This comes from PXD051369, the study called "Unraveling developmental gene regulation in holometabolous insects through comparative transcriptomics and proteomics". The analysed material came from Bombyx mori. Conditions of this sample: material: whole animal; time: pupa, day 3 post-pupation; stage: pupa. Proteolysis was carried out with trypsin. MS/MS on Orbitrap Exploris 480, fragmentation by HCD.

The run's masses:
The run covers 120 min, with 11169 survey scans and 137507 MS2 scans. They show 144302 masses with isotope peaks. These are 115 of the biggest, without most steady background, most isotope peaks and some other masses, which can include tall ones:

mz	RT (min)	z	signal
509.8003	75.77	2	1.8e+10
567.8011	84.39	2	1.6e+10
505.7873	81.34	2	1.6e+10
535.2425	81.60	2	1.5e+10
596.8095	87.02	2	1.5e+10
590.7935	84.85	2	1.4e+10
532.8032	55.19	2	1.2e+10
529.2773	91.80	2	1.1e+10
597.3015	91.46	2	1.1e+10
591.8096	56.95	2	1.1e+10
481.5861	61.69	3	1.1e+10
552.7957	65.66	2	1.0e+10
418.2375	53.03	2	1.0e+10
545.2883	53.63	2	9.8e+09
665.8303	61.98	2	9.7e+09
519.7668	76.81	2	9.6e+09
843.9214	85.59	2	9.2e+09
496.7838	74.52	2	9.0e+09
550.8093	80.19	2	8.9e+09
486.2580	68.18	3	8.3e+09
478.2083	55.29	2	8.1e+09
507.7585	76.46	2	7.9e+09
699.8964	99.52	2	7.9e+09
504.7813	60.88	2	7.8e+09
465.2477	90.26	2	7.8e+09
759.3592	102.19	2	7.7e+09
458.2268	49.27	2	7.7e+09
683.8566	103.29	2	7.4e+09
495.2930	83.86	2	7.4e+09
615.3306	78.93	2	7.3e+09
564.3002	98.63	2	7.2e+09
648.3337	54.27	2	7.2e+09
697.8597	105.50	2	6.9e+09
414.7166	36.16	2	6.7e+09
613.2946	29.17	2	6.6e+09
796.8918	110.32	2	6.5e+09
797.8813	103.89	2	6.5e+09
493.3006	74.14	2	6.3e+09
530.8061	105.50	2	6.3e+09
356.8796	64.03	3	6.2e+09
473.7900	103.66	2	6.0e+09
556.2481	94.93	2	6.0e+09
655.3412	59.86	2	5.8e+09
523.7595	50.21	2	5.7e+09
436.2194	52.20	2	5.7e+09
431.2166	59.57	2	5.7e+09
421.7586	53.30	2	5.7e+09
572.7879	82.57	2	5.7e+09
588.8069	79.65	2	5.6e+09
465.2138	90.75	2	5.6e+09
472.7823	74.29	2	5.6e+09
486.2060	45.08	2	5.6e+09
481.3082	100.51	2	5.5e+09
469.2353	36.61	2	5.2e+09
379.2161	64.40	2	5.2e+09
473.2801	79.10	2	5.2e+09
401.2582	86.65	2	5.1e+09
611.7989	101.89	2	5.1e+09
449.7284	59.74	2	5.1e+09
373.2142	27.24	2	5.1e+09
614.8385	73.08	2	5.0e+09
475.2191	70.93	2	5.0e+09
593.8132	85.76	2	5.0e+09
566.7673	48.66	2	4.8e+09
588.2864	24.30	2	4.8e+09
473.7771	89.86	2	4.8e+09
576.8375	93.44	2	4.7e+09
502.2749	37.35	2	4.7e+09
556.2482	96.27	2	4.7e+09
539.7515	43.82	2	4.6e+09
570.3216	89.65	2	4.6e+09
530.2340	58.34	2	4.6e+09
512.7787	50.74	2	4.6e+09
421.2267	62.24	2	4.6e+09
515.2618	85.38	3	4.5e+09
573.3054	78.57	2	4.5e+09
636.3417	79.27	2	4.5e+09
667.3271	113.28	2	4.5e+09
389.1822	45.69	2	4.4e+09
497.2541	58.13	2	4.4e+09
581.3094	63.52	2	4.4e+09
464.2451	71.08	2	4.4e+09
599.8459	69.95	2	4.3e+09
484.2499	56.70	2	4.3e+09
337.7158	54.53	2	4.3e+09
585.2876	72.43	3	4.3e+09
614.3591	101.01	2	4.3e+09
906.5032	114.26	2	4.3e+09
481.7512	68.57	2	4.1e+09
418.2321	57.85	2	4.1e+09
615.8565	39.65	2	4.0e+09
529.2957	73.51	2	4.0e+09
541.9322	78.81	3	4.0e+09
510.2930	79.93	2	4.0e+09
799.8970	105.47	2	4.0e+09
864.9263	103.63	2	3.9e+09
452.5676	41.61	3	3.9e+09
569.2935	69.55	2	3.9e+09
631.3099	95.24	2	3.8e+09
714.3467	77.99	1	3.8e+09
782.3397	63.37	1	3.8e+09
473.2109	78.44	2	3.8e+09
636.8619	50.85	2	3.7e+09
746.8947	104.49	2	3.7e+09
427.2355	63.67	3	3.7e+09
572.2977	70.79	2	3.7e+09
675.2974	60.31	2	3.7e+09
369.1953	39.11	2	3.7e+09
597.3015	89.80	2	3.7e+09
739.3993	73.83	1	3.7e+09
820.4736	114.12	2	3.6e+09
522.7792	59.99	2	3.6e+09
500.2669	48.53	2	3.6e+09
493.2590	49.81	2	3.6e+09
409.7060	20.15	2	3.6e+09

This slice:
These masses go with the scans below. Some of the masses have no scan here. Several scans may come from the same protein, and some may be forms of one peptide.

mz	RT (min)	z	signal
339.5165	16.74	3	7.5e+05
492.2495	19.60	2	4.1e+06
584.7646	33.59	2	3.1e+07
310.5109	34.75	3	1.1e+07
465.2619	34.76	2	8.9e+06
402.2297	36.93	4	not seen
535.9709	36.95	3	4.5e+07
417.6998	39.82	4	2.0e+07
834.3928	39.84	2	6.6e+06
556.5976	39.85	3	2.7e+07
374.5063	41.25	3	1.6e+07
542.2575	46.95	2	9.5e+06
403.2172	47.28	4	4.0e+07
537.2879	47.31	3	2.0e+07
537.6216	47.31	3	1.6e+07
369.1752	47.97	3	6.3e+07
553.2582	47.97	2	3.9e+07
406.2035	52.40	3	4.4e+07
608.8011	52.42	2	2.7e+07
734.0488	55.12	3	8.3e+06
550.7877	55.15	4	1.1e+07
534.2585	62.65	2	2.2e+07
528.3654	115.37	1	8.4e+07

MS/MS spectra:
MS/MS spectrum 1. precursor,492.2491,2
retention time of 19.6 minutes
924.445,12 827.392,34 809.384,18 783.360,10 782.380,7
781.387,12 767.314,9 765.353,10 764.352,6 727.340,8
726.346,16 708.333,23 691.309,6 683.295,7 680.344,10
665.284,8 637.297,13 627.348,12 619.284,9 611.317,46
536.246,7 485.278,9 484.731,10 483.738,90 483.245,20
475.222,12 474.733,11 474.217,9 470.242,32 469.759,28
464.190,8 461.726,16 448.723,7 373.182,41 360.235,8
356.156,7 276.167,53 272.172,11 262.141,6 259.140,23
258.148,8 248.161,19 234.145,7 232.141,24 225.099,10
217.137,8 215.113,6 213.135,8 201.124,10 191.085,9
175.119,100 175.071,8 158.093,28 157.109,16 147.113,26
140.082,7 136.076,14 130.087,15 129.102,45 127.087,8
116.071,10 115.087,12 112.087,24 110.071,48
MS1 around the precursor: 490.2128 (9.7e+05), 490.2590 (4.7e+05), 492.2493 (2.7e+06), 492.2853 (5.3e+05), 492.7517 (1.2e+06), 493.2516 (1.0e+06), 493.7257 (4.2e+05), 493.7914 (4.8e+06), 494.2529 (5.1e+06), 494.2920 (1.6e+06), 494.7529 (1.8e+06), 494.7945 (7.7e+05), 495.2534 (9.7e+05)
Call: RTDYTATR (almost certain)
Ions assigned:
175.12,y(1)
276.17,y(2)
611.32,y(5)
726.35,y(6)
827.39,y(7)
373.18,b(3)
536.25,b(4)
637.30,b(5)
708.33,b(6)
809.38,b(7)
157.11,y(1)-H2O
158.09,y(1)-NH3
259.14,y(2)-NH3
356.16,b(3)-NH3
619.28,b(5)-H2O
691.31,b(6)-NH3
781.39,a(7)
483.25,parent-H2O^2+
483.74,parent-NH3^2+
112.09,imm R-NH3
136.08,imm Y

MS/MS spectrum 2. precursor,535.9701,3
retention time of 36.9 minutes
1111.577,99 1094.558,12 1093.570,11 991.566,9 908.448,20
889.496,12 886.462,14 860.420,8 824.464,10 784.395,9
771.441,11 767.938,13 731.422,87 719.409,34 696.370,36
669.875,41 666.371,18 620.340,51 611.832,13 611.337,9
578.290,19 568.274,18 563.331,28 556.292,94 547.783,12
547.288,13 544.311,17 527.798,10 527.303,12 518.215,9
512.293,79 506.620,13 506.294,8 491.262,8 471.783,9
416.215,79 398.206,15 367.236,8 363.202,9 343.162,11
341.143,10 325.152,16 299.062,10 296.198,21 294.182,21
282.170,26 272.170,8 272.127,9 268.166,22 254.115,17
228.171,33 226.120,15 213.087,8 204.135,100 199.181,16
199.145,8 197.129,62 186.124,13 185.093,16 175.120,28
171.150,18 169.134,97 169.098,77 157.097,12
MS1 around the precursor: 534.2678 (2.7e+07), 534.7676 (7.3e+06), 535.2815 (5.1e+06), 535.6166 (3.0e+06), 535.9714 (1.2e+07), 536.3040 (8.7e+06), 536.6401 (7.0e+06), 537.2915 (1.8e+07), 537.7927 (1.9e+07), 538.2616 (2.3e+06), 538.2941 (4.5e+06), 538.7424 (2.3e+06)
Call: APVVKPQDNLKPDGK (almost certain)
Ions assigned:
204.14,y(2)
416.22,y(4)
544.31,y(5)
771.44,y(7)
886.46,y(8)
1111.58,y(10)
556.29,y(10)^2+
620.34,y(11)^2+
669.88,y(12)^2+
719.41,y(13)^2+
767.94,y(14)^2+
512.29,y(14)^3+
169.10,b(2)
268.17,b(3)
367.24,b(4)
186.12,y(2)-H2O
398.21,y(4)-H2O
1093.57,y(10)-H2O
1094.56,y(10)-NH3
547.29,y(10)-H2O^2+
547.78,y(10)-NH3^2+
611.34,y(11)-H2O^2+
611.83,y(11)-NH3^2+
169.13,int PV-CO
171.15,int VV-CO
185.09,int PD-CO
197.13,int PV
199.15,int VV
213.09,int PD
226.12,int PQ
228.17,int VK
296.20,int PVV
343.16,int DNL
568.27,int PQDNL
696.37,int PQDNLK

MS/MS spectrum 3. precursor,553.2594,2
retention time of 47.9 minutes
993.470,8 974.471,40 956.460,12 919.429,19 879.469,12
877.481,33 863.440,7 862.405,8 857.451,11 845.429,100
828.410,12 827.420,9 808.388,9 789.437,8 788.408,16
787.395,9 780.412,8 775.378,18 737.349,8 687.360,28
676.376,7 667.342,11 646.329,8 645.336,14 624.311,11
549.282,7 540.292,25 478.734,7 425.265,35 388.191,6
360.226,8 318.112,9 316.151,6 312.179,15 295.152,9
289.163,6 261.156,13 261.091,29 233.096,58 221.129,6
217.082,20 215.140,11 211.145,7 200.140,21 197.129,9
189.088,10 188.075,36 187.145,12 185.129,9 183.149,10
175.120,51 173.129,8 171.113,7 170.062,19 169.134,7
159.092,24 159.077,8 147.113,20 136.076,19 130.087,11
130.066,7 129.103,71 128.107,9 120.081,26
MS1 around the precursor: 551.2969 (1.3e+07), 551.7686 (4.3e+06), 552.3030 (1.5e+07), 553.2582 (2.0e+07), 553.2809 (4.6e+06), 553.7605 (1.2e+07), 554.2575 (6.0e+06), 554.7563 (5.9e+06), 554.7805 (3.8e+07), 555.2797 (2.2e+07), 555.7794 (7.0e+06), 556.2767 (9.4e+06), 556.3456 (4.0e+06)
Call: MEGTFDIHR (almost certain)
Ions assigned:
175.12,y(1)
312.18,y(2)
425.27,y(3)
540.29,y(4)
687.36,y(5)
788.41,y(6)
845.43,y(7)
974.47,y(8)
261.09,b(2)
318.11,b(3)
295.15,y(2)-NH3
827.42,y(7)-H2O
828.41,y(7)-NH3
956.46,y(8)-H2O
478.73,y(8)-H2O^2+
233.10,a(2)
159.08,int GT
120.08,imm F

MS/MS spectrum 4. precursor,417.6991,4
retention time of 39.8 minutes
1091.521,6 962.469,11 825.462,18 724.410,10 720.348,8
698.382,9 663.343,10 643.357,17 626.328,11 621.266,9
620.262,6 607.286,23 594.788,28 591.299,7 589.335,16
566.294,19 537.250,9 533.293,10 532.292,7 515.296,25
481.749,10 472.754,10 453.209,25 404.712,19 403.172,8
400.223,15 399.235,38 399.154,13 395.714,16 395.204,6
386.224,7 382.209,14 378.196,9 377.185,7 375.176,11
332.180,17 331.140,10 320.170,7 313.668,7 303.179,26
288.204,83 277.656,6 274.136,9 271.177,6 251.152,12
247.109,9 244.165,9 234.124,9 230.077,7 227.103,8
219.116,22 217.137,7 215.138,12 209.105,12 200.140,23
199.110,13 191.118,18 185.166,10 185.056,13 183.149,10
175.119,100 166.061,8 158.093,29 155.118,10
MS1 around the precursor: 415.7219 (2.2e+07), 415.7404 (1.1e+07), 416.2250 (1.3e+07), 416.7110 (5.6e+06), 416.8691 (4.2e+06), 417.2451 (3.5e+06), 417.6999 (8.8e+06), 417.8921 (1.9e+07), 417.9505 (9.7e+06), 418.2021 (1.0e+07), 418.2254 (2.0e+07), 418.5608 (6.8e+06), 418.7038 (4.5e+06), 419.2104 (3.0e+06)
Call: DNLHPEGDFQDRPK (highly likely)
Ions assigned:
244.17,y(2)
515.30,y(4)
643.36,y(5)
395.71,y(6)^2+
962.47,y(8)
1091.52,y(9)
594.79,y(10)^2+
230.08,b(2)
626.33,y(5)-NH3
313.67,y(5)-NH3^2+
537.25,y(9)-H2O^2+

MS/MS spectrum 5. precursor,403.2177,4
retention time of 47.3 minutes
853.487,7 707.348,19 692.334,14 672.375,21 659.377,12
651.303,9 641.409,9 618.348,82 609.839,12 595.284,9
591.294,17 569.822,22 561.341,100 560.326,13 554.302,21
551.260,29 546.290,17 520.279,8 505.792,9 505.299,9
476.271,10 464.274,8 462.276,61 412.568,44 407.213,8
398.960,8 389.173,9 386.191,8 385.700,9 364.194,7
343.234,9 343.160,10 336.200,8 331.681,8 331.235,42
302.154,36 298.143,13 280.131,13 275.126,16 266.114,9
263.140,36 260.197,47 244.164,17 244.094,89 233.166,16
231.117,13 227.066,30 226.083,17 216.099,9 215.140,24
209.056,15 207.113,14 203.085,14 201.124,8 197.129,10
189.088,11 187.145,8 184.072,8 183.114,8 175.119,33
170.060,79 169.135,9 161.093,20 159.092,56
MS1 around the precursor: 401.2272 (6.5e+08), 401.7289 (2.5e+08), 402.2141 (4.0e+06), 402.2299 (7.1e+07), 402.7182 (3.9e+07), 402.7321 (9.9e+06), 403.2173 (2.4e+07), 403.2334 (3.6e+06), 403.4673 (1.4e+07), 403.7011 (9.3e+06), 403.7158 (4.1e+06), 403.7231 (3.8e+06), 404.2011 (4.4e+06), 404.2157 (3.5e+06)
Call: WSTPERPDQIRPK (almost certain)
Ions assigned:
244.16,y(2)
641.41,y(5)
853.49,y(7)
505.30,y(8)^2+
569.82,y(9)^2+
618.35,y(10)^2+
412.57,y(10)^3+
609.84,y(10)-NH3^2+
398.96,parent-NH3^4+
159.09,imm W

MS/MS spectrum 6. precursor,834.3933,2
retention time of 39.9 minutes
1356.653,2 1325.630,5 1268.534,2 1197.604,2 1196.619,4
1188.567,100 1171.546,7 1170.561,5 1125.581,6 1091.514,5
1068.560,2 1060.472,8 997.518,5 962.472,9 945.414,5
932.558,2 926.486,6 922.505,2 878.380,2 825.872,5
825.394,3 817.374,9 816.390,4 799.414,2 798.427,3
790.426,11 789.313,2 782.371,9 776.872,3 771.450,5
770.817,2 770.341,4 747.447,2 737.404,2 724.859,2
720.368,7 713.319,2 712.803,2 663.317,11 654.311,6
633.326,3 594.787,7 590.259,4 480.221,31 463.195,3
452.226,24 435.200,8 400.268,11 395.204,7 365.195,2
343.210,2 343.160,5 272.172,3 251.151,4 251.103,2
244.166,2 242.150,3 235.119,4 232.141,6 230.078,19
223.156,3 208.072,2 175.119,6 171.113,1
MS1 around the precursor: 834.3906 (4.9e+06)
The same neutral mass as scan 4, at another charge and at about the same time. Shared peaks include scan 4's b(2), y(2), y(8), y(9) and y(10)^2+.
Call: DNLHPEGDFQDRPK (almost certain)
Ions assigned:
244.17,y(2)
400.27,y(3)
790.43,y(6)
962.47,y(8)
1091.51,y(9)
1188.57,y(10)
594.79,y(10)^2+
1325.63,y(11)
663.32,y(11)^2+
230.08,b(2)
343.16,b(3)
480.22,b(4)
1170.56,y(10)-H2O
1171.55,y(10)-NH3
654.31,y(11)-H2O^2+
463.20,b(4)-NH3
452.23,a(4)
825.39,parent-H2O^2+
223.16,int LH-CO
235.12,int HP
251.15,int LH
365.20,int NLH

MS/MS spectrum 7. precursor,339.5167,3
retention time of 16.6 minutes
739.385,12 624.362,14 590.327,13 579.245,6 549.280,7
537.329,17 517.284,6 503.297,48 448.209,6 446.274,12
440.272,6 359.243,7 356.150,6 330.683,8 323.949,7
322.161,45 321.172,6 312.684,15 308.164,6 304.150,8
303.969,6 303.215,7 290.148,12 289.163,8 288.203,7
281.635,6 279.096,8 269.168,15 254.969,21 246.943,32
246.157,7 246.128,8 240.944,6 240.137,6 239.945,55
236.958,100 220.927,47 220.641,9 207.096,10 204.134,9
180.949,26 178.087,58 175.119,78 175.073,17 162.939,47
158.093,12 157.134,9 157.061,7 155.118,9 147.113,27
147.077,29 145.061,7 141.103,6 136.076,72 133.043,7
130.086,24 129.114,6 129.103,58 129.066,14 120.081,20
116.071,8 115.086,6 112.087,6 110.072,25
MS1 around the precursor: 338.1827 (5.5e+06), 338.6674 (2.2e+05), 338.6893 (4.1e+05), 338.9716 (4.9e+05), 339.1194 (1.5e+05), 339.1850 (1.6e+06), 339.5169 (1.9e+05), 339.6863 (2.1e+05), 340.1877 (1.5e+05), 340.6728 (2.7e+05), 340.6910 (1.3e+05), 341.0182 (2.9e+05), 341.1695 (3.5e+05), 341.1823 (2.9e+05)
Call: IYDSPHKR picked at isotope +1 (almost certain)
Ions assigned:
175.12,y(1)
303.22,y(2)
440.27,y(3)
220.64,y(3)^2+
537.33,y(4)
269.17,y(4)^2+
624.36,y(5)
312.68,y(5)^2+
739.39,y(6)
158.09,y(1)-NH3
110.07,imm H
112.09,imm R-NH3
129.11,imm R
136.08,imm Y

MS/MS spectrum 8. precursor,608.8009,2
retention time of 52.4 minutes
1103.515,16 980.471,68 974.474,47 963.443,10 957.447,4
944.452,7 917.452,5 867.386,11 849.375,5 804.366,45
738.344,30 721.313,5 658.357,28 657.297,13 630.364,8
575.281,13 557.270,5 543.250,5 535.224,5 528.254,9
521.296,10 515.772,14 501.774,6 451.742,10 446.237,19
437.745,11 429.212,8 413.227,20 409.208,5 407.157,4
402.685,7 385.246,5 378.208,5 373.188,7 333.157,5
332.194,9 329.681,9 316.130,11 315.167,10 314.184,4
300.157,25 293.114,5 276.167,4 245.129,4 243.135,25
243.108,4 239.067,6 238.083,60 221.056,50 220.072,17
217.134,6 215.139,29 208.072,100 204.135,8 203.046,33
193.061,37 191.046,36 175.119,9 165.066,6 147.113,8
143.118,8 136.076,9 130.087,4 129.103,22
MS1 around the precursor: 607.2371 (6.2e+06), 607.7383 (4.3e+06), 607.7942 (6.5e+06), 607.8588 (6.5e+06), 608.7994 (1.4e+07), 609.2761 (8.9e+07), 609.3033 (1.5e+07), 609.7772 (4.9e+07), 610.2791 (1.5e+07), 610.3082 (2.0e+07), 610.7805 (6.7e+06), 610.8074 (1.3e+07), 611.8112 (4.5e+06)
Call: IEGIFEDHTR (almost certain)
Ions assigned:
175.12,y(1)
276.17,y(2)
413.23,y(3)
528.25,y(4)
657.30,y(5)
402.69,y(6)^2+
917.45,y(7)
974.47,y(8)
1103.52,y(9)
243.14,b(2)
300.16,b(3)
957.45,y(8)-NH3
543.25,y(9)-H2O^2+
215.14,a(2)

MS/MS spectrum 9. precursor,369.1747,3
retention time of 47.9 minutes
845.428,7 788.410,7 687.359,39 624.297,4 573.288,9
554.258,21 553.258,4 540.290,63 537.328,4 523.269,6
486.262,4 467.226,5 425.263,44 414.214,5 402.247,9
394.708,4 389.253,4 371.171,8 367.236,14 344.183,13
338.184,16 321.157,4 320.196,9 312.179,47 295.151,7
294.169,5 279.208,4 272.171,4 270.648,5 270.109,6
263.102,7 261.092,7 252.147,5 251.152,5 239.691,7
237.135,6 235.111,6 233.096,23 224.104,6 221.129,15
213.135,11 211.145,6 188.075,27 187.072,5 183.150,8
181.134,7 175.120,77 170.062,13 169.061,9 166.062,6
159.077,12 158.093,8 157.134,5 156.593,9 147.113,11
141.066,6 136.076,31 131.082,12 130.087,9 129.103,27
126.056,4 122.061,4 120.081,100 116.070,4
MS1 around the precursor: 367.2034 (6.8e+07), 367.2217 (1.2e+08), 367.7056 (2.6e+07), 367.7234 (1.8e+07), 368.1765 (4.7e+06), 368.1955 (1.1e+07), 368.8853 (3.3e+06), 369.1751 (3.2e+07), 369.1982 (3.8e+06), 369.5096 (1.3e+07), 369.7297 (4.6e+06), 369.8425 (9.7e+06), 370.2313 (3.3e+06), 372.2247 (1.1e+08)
The same neutral mass as scan 3, in a different charge state and at about the same time. Recurring here: scan 3's b(2), y(1), y(2), y(3), y(4), y(5), y(6) and y(7).
Call: MEGTFDIHR (almost certain)
Ions assigned:
175.12,y(1)
312.18,y(2)
156.59,y(2)^2+
425.26,y(3)
213.14,y(3)^2+
540.29,y(4)
270.65,y(4)^2+
687.36,y(5)
344.18,y(5)^2+
788.41,y(6)
394.71,y(6)^2+
845.43,y(7)
261.09,b(2)
158.09,y(1)-NH3
294.17,y(2)-H2O
295.15,y(2)-NH3
523.27,y(4)-NH3
414.21,y(7)-H2O^2+
233.10,a(2)
553.26,parent^2+
131.08,int GT-CO
141.07,int GT-H2O
159.08,int GT
169.06,int EG-H2O
187.07,int EG
251.15,int IH
263.10,int FD
120.08,imm F

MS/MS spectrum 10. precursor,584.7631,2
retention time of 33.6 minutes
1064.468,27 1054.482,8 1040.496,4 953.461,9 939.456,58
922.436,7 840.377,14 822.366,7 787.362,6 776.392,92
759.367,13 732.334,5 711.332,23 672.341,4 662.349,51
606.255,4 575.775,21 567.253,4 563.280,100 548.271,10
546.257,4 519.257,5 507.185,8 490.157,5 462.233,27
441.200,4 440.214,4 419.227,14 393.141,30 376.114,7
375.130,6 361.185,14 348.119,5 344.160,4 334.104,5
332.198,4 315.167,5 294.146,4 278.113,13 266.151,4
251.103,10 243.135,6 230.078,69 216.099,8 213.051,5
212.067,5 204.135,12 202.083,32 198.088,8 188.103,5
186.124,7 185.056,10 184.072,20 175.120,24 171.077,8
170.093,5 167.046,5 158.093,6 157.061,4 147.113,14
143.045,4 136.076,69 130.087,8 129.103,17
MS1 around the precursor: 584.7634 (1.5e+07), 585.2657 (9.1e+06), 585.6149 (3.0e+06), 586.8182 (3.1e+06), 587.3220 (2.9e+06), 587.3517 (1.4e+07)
Call: NDYNVTTGER (highly likely)
Ions assigned:
175.12,y(1)
361.19,y(3)
462.23,y(4)
563.28,y(5)
662.35,y(6)
776.39,y(7)
939.46,y(8)
1054.48,y(9)
230.08,b(2)
393.14,b(3)
507.19,b(4)
606.26,b(5)
158.09,y(1)-NH3
344.16,y(3)-NH3
546.26,y(5)-NH3
759.37,y(7)-NH3
922.44,y(8)-NH3
212.07,b(2)-H2O
213.05,b(2)-NH3
375.13,b(3)-H2O
376.11,b(3)-NH3
490.16,b(4)-NH3
202.08,a(2)
278.11,int YN
315.17,int NVT
136.08,imm Y
Likely co-fragmented peptide: QSLEYESQGK, charge 2, m/z 584.78; its peaks: y(1) 147.11, y(2) 204.14, b(2) 216.10, y(4) 419.23, y(5) 548.27, y(6) 711.33, y(7) 840.38, y(8) 953.46, y(9) 1040.50

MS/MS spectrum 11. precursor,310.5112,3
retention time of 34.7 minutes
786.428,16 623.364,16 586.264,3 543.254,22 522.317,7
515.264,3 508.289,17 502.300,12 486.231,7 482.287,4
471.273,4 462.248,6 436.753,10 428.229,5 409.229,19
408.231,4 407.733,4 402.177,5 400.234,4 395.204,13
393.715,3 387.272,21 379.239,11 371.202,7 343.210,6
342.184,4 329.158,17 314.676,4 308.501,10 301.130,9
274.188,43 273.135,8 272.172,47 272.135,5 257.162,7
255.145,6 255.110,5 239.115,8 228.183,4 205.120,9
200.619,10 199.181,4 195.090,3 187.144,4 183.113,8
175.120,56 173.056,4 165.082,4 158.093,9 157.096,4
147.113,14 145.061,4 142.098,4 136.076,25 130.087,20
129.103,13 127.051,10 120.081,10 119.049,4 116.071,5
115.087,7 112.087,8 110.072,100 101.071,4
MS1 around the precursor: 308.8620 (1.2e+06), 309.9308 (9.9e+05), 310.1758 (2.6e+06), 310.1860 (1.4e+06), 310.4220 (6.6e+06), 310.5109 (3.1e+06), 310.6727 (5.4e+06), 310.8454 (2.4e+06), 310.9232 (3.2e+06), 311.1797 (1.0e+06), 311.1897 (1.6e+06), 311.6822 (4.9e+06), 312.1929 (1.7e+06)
Call: GDRVDIVR (almost certain)
Ions assigned:
175.12,y(1)
274.19,y(2)
387.27,y(3)
502.30,y(4)
379.24,y(6)^2+
436.75,y(7)^2+
173.06,b(2)
329.16,b(3)
165.08,b(3)^2+
428.23,b(4)
543.25,b(5)
158.09,y(1)-NH3
257.16,y(2)-NH3
145.06,a(2)
400.23,a(4)
371.20,int DRV
486.23,int DRVD
112.09,imm R-NH3

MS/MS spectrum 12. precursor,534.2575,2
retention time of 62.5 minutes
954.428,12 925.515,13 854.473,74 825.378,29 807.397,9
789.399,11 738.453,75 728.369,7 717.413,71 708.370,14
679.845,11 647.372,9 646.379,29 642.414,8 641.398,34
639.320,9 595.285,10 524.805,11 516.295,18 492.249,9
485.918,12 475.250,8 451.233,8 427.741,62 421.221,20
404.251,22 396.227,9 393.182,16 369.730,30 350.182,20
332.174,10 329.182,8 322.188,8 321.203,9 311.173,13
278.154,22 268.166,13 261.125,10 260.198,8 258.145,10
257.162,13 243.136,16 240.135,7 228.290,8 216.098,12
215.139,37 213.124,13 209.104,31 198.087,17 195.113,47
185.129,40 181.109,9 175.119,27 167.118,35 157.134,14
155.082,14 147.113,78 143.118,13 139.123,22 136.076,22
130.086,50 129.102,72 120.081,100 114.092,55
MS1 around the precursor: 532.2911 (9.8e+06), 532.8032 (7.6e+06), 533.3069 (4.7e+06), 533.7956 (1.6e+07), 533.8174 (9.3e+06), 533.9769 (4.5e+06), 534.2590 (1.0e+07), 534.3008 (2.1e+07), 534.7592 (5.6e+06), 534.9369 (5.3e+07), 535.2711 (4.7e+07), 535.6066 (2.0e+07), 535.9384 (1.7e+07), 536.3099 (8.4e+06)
Call: IEGEFVDMK (almost certain)
Ions assigned:
147.11,y(1)
278.15,y(2)
393.18,y(3)
492.25,y(4)
639.32,y(5)
825.38,y(7)
954.43,y(8)
243.14,b(2)
129.10,y(1)-H2O
130.09,y(1)-NH3
261.13,y(2)-NH3
215.14,a(2)
120.08,imm F

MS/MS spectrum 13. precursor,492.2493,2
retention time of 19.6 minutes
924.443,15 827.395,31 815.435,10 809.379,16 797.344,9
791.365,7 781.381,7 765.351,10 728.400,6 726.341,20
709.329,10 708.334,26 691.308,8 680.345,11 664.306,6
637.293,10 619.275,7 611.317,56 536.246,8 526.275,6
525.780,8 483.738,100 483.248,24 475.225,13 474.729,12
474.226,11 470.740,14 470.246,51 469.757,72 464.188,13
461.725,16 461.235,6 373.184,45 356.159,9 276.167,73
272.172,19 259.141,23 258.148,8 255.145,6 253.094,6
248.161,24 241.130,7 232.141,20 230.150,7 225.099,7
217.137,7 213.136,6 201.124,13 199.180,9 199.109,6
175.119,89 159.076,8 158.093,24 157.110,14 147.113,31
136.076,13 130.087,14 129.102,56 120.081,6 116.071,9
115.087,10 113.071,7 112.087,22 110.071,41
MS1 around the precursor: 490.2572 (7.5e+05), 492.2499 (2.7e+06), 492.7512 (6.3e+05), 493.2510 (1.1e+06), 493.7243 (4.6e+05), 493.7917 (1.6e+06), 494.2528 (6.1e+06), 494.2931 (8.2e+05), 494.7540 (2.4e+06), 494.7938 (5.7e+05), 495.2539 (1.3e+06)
The same precursor as scan 1 and at about the same time. The peaks in common include scan 1's b(5), b(6), b(7), y(1), y(2), y(5), y(6) and y(7).
Call: RTDYTATR (almost certain)
Ions assigned:
175.12,y(1)
276.17,y(2)
611.32,y(5)
726.34,y(6)
827.40,y(7)
373.18,b(3)
536.25,b(4)
637.29,b(5)
708.33,b(6)
809.38,b(7)
157.11,y(1)-H2O
158.09,y(1)-NH3
259.14,y(2)-NH3
241.13,b(2)-NH3
356.16,b(3)-NH3
691.31,b(6)-NH3
791.37,b(7)-H2O
781.38,a(7)
483.25,parent-H2O^2+
483.74,parent-NH3^2+
112.09,imm R-NH3
136.08,imm Y

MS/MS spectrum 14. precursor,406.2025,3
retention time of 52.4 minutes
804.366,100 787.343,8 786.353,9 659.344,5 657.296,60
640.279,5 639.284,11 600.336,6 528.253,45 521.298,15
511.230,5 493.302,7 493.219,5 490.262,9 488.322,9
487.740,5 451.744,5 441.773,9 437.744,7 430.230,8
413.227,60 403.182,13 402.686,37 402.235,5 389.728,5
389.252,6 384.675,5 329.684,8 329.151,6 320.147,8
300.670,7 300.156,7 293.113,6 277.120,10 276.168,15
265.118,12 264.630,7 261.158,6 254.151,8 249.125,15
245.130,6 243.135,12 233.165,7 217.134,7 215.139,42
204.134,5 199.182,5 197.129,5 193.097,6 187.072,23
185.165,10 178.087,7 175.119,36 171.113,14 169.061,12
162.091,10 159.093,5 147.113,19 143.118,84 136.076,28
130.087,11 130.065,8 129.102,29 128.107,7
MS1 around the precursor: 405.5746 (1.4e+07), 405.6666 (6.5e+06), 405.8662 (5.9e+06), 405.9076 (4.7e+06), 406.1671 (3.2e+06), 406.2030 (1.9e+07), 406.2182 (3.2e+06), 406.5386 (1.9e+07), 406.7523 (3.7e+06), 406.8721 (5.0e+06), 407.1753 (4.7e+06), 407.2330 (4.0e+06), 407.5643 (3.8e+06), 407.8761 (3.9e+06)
Same neutral mass as scan 8, at another charge and at about the same time. The peaks in common include scan 8's b(2), b(3), y(1), y(2), y(3), y(4), y(5) and y(6)^2+.
Call: IEGIFEDHTR (almost certain)
Ions assigned:
175.12,y(1)
276.17,y(2)
413.23,y(3)
528.25,y(4)
264.63,y(4)^2+
657.30,y(5)
329.15,y(5)^2+
402.69,y(6)^2+
487.74,y(8)^2+
243.14,b(2)
300.16,b(3)
511.23,y(4)-NH3
639.28,y(5)-H2O
320.15,y(5)-H2O^2+
787.34,y(6)-NH3
215.14,a(2)
143.12,int GI-CO
169.06,int EG-H2O
171.11,int GI
187.07,int EG
233.17,int IF-CO
249.13,int FE-CO
261.16,int IF
277.12,int FE

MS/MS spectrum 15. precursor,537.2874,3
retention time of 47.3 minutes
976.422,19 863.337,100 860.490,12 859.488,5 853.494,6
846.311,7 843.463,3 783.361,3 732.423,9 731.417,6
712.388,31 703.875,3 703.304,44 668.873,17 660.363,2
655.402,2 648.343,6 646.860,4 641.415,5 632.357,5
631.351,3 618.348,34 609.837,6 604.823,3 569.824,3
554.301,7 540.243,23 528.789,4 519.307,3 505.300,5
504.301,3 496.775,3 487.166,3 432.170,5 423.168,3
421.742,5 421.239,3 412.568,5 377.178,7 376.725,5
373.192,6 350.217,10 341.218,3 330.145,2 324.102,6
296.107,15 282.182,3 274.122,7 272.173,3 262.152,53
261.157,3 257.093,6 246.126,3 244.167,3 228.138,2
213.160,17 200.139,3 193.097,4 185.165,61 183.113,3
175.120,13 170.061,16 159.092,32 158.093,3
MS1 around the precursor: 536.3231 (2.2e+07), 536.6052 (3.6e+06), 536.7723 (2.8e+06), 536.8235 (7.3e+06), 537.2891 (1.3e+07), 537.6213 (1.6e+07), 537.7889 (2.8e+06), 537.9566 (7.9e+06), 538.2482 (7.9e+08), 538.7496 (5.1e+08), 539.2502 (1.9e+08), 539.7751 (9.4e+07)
The same neutral mass as scan 5, in a different charge state and at about the same time. Shared peaks include that scan's y(2), y(5), y(7), y(8)^2+, y(9)^2+, y(10)^2+ and y(10)^3+.
Call: WSTPERPDQIRPK (almost certain)
Ions assigned:
244.17,y(2)
641.42,y(5)
853.49,y(7)
505.30,y(8)^2+
569.82,y(9)^2+
618.35,y(10)^2+
412.57,y(10)^3+
668.87,y(11)^2+
712.39,y(12)^2+
274.12,b(2)
609.84,y(10)-NH3^2+
660.36,y(11)-NH3^2+
703.88,y(12)-NH3^2+
246.13,a(2)
159.09,imm W
Likely co-fragmented peptide: VLC[+57.0215]YYDSR, charge 2, m/z 538.25; its peaks: y(1) 175.12, b(2) 213.16, y(2) 262.15, b(3) 373.19, y(3) 377.18, y(4) 540.24, y(5) 703.30, y(6) 863.34, y(7) 976.42

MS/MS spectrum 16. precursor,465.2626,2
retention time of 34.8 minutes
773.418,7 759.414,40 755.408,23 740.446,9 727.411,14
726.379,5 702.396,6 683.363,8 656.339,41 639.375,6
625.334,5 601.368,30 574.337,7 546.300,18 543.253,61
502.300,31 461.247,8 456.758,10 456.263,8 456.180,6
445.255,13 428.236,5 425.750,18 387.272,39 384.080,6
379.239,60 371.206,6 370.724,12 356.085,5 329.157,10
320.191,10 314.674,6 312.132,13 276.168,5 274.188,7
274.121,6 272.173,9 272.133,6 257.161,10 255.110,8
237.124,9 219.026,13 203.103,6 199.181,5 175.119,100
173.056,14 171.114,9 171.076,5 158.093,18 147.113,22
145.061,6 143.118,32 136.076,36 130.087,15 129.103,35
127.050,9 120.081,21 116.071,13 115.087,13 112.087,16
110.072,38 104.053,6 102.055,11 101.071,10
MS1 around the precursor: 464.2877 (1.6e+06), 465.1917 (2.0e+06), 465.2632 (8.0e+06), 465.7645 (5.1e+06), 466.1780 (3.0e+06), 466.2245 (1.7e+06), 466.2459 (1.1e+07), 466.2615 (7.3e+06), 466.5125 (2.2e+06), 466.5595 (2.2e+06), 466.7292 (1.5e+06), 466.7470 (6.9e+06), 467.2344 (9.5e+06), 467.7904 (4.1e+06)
The same neutral mass as scan 11, at another charge and at about the same time. Shared peaks include that scan's b(2), b(3), b(5), y(1), y(2), y(3), y(4) and y(6)^2+.
Call: GDRVDIVR (almost certain)
Ions assigned:
175.12,y(1)
274.19,y(2)
387.27,y(3)
502.30,y(4)
601.37,y(5)
379.24,y(6)^2+
173.06,b(2)
329.16,b(3)
543.25,b(5)
272.13,b(5)^2+
656.34,b(6)
755.41,b(7)
158.09,y(1)-NH3
257.16,y(2)-NH3
740.45,y(6)-NH3
370.72,y(6)-NH3^2+
428.24,y(7)-NH3^2+
312.13,b(3)-NH3
145.06,a(2)
727.41,a(7)
456.26,parent-H2O^2+
371.21,int DRV
112.09,imm R-NH3

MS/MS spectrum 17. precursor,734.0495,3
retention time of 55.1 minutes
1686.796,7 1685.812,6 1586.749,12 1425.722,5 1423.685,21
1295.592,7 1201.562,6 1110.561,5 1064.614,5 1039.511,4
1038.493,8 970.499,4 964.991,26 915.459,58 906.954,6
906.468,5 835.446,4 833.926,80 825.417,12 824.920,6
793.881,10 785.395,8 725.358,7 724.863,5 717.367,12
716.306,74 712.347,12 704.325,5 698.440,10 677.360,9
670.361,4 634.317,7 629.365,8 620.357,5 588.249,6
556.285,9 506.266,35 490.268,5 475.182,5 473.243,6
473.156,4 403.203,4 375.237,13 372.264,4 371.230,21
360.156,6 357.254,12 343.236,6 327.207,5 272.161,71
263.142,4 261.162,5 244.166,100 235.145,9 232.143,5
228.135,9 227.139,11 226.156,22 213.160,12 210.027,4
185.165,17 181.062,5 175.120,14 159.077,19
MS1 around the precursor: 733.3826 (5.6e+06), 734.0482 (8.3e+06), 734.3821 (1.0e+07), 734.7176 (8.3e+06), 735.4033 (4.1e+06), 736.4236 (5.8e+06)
Call: SAIVYPTDNLRPEDEQKPK (almost certain)
Ions assigned:
244.17,y(2)
372.26,y(3)
629.37,y(5)
677.36,y(11)^2+
785.40,y(13)^2+
833.93,y(14)^2+
915.46,y(15)^2+
964.99,y(16)^2+
159.08,b(2)
272.16,b(3)
371.23,b(4)
226.16,y(2)-H2O
227.14,y(2)-NH3
824.92,y(14)-H2O^2+
825.42,y(14)-NH3^2+
906.95,y(15)-NH3^2+
343.24,a(4)
185.17,int IV-CO
213.16,int IV
228.14,int NL
235.15,int VY-CO
263.14,int VY

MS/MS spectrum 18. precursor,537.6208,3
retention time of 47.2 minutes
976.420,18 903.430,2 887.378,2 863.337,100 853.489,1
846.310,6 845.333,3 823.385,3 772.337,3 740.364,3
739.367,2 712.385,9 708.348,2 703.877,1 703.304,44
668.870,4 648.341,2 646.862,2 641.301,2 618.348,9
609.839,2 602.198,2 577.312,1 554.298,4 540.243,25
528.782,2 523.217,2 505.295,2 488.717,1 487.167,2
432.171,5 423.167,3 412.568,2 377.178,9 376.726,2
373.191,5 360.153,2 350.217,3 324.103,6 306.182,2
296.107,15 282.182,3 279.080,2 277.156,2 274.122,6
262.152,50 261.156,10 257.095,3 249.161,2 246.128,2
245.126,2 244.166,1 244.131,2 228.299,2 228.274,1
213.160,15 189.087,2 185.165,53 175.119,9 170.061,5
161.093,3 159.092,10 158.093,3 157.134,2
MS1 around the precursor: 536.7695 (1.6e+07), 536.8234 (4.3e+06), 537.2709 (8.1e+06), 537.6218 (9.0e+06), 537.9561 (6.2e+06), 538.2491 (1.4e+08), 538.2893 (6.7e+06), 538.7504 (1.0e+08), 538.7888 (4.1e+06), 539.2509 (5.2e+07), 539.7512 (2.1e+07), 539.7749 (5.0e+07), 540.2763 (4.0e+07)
Call: WSTPERPDQIRPK picked at isotope +1 (almost certain)
Ions assigned:
244.17,y(2)
853.49,y(7)
505.30,y(8)^2+
618.35,y(10)^2+
412.57,y(10)^3+
668.87,y(11)^2+
712.39,y(12)^2+
274.12,b(2)
609.84,y(10)-NH3^2+
703.88,y(12)-NH3^2+
540.24,b(9)-H2O^2+
246.13,a(2)
159.09,imm W

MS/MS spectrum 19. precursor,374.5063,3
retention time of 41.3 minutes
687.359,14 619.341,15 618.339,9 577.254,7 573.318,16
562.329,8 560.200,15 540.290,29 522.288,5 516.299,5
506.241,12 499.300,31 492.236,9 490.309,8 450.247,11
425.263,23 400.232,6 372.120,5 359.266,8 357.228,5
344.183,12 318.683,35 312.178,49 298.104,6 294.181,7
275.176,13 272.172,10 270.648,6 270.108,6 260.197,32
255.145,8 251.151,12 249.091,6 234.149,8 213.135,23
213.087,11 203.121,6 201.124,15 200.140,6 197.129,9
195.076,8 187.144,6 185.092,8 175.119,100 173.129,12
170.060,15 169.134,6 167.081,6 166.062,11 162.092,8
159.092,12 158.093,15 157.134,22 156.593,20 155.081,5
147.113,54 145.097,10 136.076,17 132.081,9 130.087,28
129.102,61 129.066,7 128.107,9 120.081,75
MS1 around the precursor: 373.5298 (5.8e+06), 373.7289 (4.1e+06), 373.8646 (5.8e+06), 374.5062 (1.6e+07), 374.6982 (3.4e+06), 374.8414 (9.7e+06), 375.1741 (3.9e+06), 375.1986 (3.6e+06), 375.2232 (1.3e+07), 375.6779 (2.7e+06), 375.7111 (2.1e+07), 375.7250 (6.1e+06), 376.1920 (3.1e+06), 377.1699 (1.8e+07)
Compared with scan 3, this peptide measures about 15.99 Da heavier. Recurring here: that scan's y(1), y(2), y(3), y(4) and y(5).
Call: M[+15.9949]EGTFDIHR (almost certain)
Ions assigned:
175.12,y(1)
312.18,y(2)
156.59,y(2)^2+
425.26,y(3)
213.14,y(3)^2+
540.29,y(4)
270.65,y(4)^2+
687.36,y(5)
344.18,y(5)^2+
158.09,y(1)-NH3
213.09,b(2)-CH4SO
270.11,b(3)-CH4SO
249.09,a(2)
120.08,imm F

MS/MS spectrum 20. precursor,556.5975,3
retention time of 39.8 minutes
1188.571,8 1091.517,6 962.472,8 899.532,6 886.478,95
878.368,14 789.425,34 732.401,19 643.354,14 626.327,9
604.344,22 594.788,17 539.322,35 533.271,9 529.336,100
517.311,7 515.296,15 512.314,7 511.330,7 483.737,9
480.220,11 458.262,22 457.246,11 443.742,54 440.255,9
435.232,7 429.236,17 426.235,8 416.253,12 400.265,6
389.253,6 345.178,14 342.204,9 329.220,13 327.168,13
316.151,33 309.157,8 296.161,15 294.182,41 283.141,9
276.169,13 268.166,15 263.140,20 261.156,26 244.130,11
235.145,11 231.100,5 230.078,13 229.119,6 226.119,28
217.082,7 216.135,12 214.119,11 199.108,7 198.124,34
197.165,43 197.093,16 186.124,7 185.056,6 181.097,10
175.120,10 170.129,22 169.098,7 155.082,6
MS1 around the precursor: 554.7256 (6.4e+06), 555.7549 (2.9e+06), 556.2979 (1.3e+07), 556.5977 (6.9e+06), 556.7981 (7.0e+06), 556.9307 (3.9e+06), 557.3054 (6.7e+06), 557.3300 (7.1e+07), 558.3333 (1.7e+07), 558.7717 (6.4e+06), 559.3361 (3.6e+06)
Same neutral mass as scan 6, in a different charge state and at about the same time. Shared peaks include scan 6's b(2), b(4), y(3), y(8), y(9), y(10) and y(10)^2+.
Call: DNLHPEGDFQDRPK (highly likely)
Ions assigned:
400.27,y(3)
515.30,y(4)
643.35,y(5)
962.47,y(8)
1091.52,y(9)
1188.57,y(10)
594.79,y(10)^2+
230.08,b(2)
480.22,b(4)
878.37,b(8)
626.33,y(5)-NH3

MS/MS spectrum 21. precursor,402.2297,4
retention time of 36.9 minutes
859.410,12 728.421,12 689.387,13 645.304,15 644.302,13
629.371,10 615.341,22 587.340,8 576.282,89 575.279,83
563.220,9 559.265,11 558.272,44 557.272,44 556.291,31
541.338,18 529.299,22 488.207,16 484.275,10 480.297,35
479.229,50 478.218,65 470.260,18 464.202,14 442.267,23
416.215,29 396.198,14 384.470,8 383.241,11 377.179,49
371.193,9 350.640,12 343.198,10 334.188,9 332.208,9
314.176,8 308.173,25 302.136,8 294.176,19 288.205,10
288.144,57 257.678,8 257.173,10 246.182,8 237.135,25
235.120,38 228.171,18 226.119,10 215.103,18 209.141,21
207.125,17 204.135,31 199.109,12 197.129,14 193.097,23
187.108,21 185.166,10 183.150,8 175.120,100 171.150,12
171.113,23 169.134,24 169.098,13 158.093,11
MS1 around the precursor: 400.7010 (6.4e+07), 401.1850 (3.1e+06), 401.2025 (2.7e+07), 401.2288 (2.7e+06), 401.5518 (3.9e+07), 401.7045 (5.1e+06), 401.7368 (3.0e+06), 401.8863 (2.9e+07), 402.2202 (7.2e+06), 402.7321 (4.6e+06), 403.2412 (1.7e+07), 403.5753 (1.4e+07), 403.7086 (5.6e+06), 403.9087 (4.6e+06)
Same neutral mass as scan 2, at another charge and at about the same time. Recurring here: scan 2's b(2), y(2), y(4) and y(10)^2+.
Call: APVVKPQDNLKPDGK (highly likely)
Ions assigned:
204.14,y(2)
416.22,y(4)
556.29,y(10)^2+
371.19,y(10)^3+
384.47,y(14)^4+
169.10,b(2)
187.11,y(2)-NH3
302.14,y(3)-NH3
587.34,b(11)-NH3^2+
Likely co-fragmented peptide: VKVDVSPTSDR, charge 3, m/z 401.55; its peaks: y(1) 175.12, b(2) 228.17, y(3) 377.18, b(4) 442.27, b(5) 541.34, y(5) 575.28

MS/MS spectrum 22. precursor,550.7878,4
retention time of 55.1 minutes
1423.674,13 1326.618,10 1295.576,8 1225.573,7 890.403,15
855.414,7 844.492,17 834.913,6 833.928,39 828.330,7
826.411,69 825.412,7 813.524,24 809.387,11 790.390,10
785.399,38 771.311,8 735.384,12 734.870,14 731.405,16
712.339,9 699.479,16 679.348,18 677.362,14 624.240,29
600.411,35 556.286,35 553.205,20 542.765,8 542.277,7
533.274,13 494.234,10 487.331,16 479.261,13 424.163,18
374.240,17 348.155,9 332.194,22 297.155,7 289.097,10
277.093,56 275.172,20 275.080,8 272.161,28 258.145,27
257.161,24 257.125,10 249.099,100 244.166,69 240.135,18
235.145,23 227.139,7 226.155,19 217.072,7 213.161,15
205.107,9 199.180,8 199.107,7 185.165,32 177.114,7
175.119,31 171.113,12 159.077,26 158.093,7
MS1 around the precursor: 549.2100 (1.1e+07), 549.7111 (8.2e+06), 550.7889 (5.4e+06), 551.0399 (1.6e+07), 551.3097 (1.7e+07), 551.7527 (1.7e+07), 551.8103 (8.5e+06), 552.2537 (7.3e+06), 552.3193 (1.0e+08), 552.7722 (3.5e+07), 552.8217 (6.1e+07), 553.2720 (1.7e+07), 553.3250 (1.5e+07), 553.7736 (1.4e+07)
The same neutral mass as scan 17, in a different charge state and at about the same time. The peaks in common include that scan's b(2), b(3), y(2), y(11)^2+, y(13)^2+ and y(14)^2+.
Call: SAIVYPTDNLRPEDEQKPK (highly likely)
Ions assigned:
244.17,y(2)
677.36,y(11)^2+
734.87,y(12)^2+
785.40,y(13)^2+
833.93,y(14)^2+
556.29,y(14)^3+
159.08,b(2)
272.16,b(3)
226.16,y(2)-H2O
227.14,y(2)-NH3
825.41,y(14)-NH3^2+

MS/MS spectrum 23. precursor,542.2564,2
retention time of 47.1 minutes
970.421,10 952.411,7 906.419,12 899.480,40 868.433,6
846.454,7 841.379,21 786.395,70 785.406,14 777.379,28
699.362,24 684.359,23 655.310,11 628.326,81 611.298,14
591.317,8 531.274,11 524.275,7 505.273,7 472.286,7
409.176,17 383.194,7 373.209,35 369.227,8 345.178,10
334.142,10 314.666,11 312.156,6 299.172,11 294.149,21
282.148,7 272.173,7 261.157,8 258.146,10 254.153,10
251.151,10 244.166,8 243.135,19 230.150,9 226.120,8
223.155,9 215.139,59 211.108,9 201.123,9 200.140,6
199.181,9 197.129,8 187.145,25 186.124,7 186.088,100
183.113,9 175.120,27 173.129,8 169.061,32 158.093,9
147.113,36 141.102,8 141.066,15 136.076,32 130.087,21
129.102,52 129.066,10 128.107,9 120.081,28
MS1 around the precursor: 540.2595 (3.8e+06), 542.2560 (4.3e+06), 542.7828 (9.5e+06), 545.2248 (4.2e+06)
Relative to scan 12, the neutral mass is about 16.00 Da heavier. The peaks in common include that scan's b(2) and y(1). Moved by the same mass: scan 12's y(2) to 294.15, y(3) to 409.18, y(5) to 655.31, y(7) to 841.38, y(8) to 970.42.
Call: IEGEFVDM[+15.9949]K (almost certain)
Ions assigned:
147.11,y(1)
294.15,y(2)
409.18,y(3)
655.31,y(5)
841.38,y(7)
970.42,y(8)
243.14,b(2)
129.10,y(1)-H2O
130.09,y(1)-NH3
230.15,y(2)-CH4SO
345.18,y(3)-CH4SO
591.32,y(5)-CH4SO
777.38,y(7)-CH4SO
906.42,y(8)-CH4SO
952.41,y(8)-H2O
282.15,b(3)-H2O
215.14,a(2)
334.14,int GEF
120.08,imm F
Likely co-fragmented peptide: GQLSAPPQMR, charge 2, m/z 542.78; its peaks: y(1) 175.12, b(2) 186.09, b(3) 299.17, y(4) 531.27, y(5) 628.33, y(6) 699.36, y(7) 786.40, y(8) 899.48

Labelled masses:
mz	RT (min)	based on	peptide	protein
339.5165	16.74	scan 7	IYDSPHKR picked at isotope +1	Titin (A0A8R2R2V0)
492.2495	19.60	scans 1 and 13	RTDYTATR	Titin (A0A8R2R2V0)
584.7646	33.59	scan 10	NDYNVTTGER	Titin (A0A8R2R2V0)
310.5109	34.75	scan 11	GDRVDIVR	Titin (A0A8R2R2V0)
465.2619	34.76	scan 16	GDRVDIVR	Titin (A0A8R2R2V0)
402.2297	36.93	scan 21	APVVKPQDNLKPDGK	Titin (A0A8R2R2V0)
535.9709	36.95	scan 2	APVVKPQDNLKPDGK	Titin (A0A8R2R2V0)
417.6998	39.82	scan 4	DNLHPEGDFQDRPK	Titin (A0A8R2R2V0)
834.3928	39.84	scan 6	DNLHPEGDFQDRPK	Titin (A0A8R2R2V0)
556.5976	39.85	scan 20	DNLHPEGDFQDRPK	Titin (A0A8R2R2V0)
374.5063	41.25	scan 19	M[+15.9949]EGTFDIHR	Titin (A0A8R2R2V0)
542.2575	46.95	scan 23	IEGEFVDM[+15.9949]K	Titin (A0A8R2R2V0)
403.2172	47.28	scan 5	WSTPERPDQIRPK	Titin (A0A8R2R2V0)
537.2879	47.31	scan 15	WSTPERPDQIRPK	Titin (A0A8R2R2V0)
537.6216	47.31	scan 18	WSTPERPDQIRPK picked at isotope +1	Titin (A0A8R2R2V0)
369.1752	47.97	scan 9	MEGTFDIHR	Titin (A0A8R2R2V0)
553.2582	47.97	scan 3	MEGTFDIHR	Titin (A0A8R2R2V0)
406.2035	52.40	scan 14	IEGIFEDHTR	Titin (A0A8R2R2V0)
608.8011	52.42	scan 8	IEGIFEDHTR	Titin (A0A8R2R2V0)
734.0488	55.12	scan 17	SAIVYPTDNLRPEDEQKPK	Titin (A0A8R2R2V0)
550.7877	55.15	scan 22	SAIVYPTDNLRPEDEQKPK	Titin (A0A8R2R2V0)
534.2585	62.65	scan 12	IEGEFVDMK	Titin (A0A8R2R2V0)
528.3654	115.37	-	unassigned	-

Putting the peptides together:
- Scans 1, 2, 3, 4, 5, 6, 7, 8, 9, 10, 11, 12, 13, 14, 15, 16, 17, 18, 19, 20, 21, 22 and 23: 11 peptides of Titin (A0A8R2R2V0). These scans cover residues 2912-2927, 2934-2942, 2988-3002, 3054-3062, 3065-3074, 3118-3127, 3139-3157, 3196-3203 and 3242-3268 of its 4171 residues.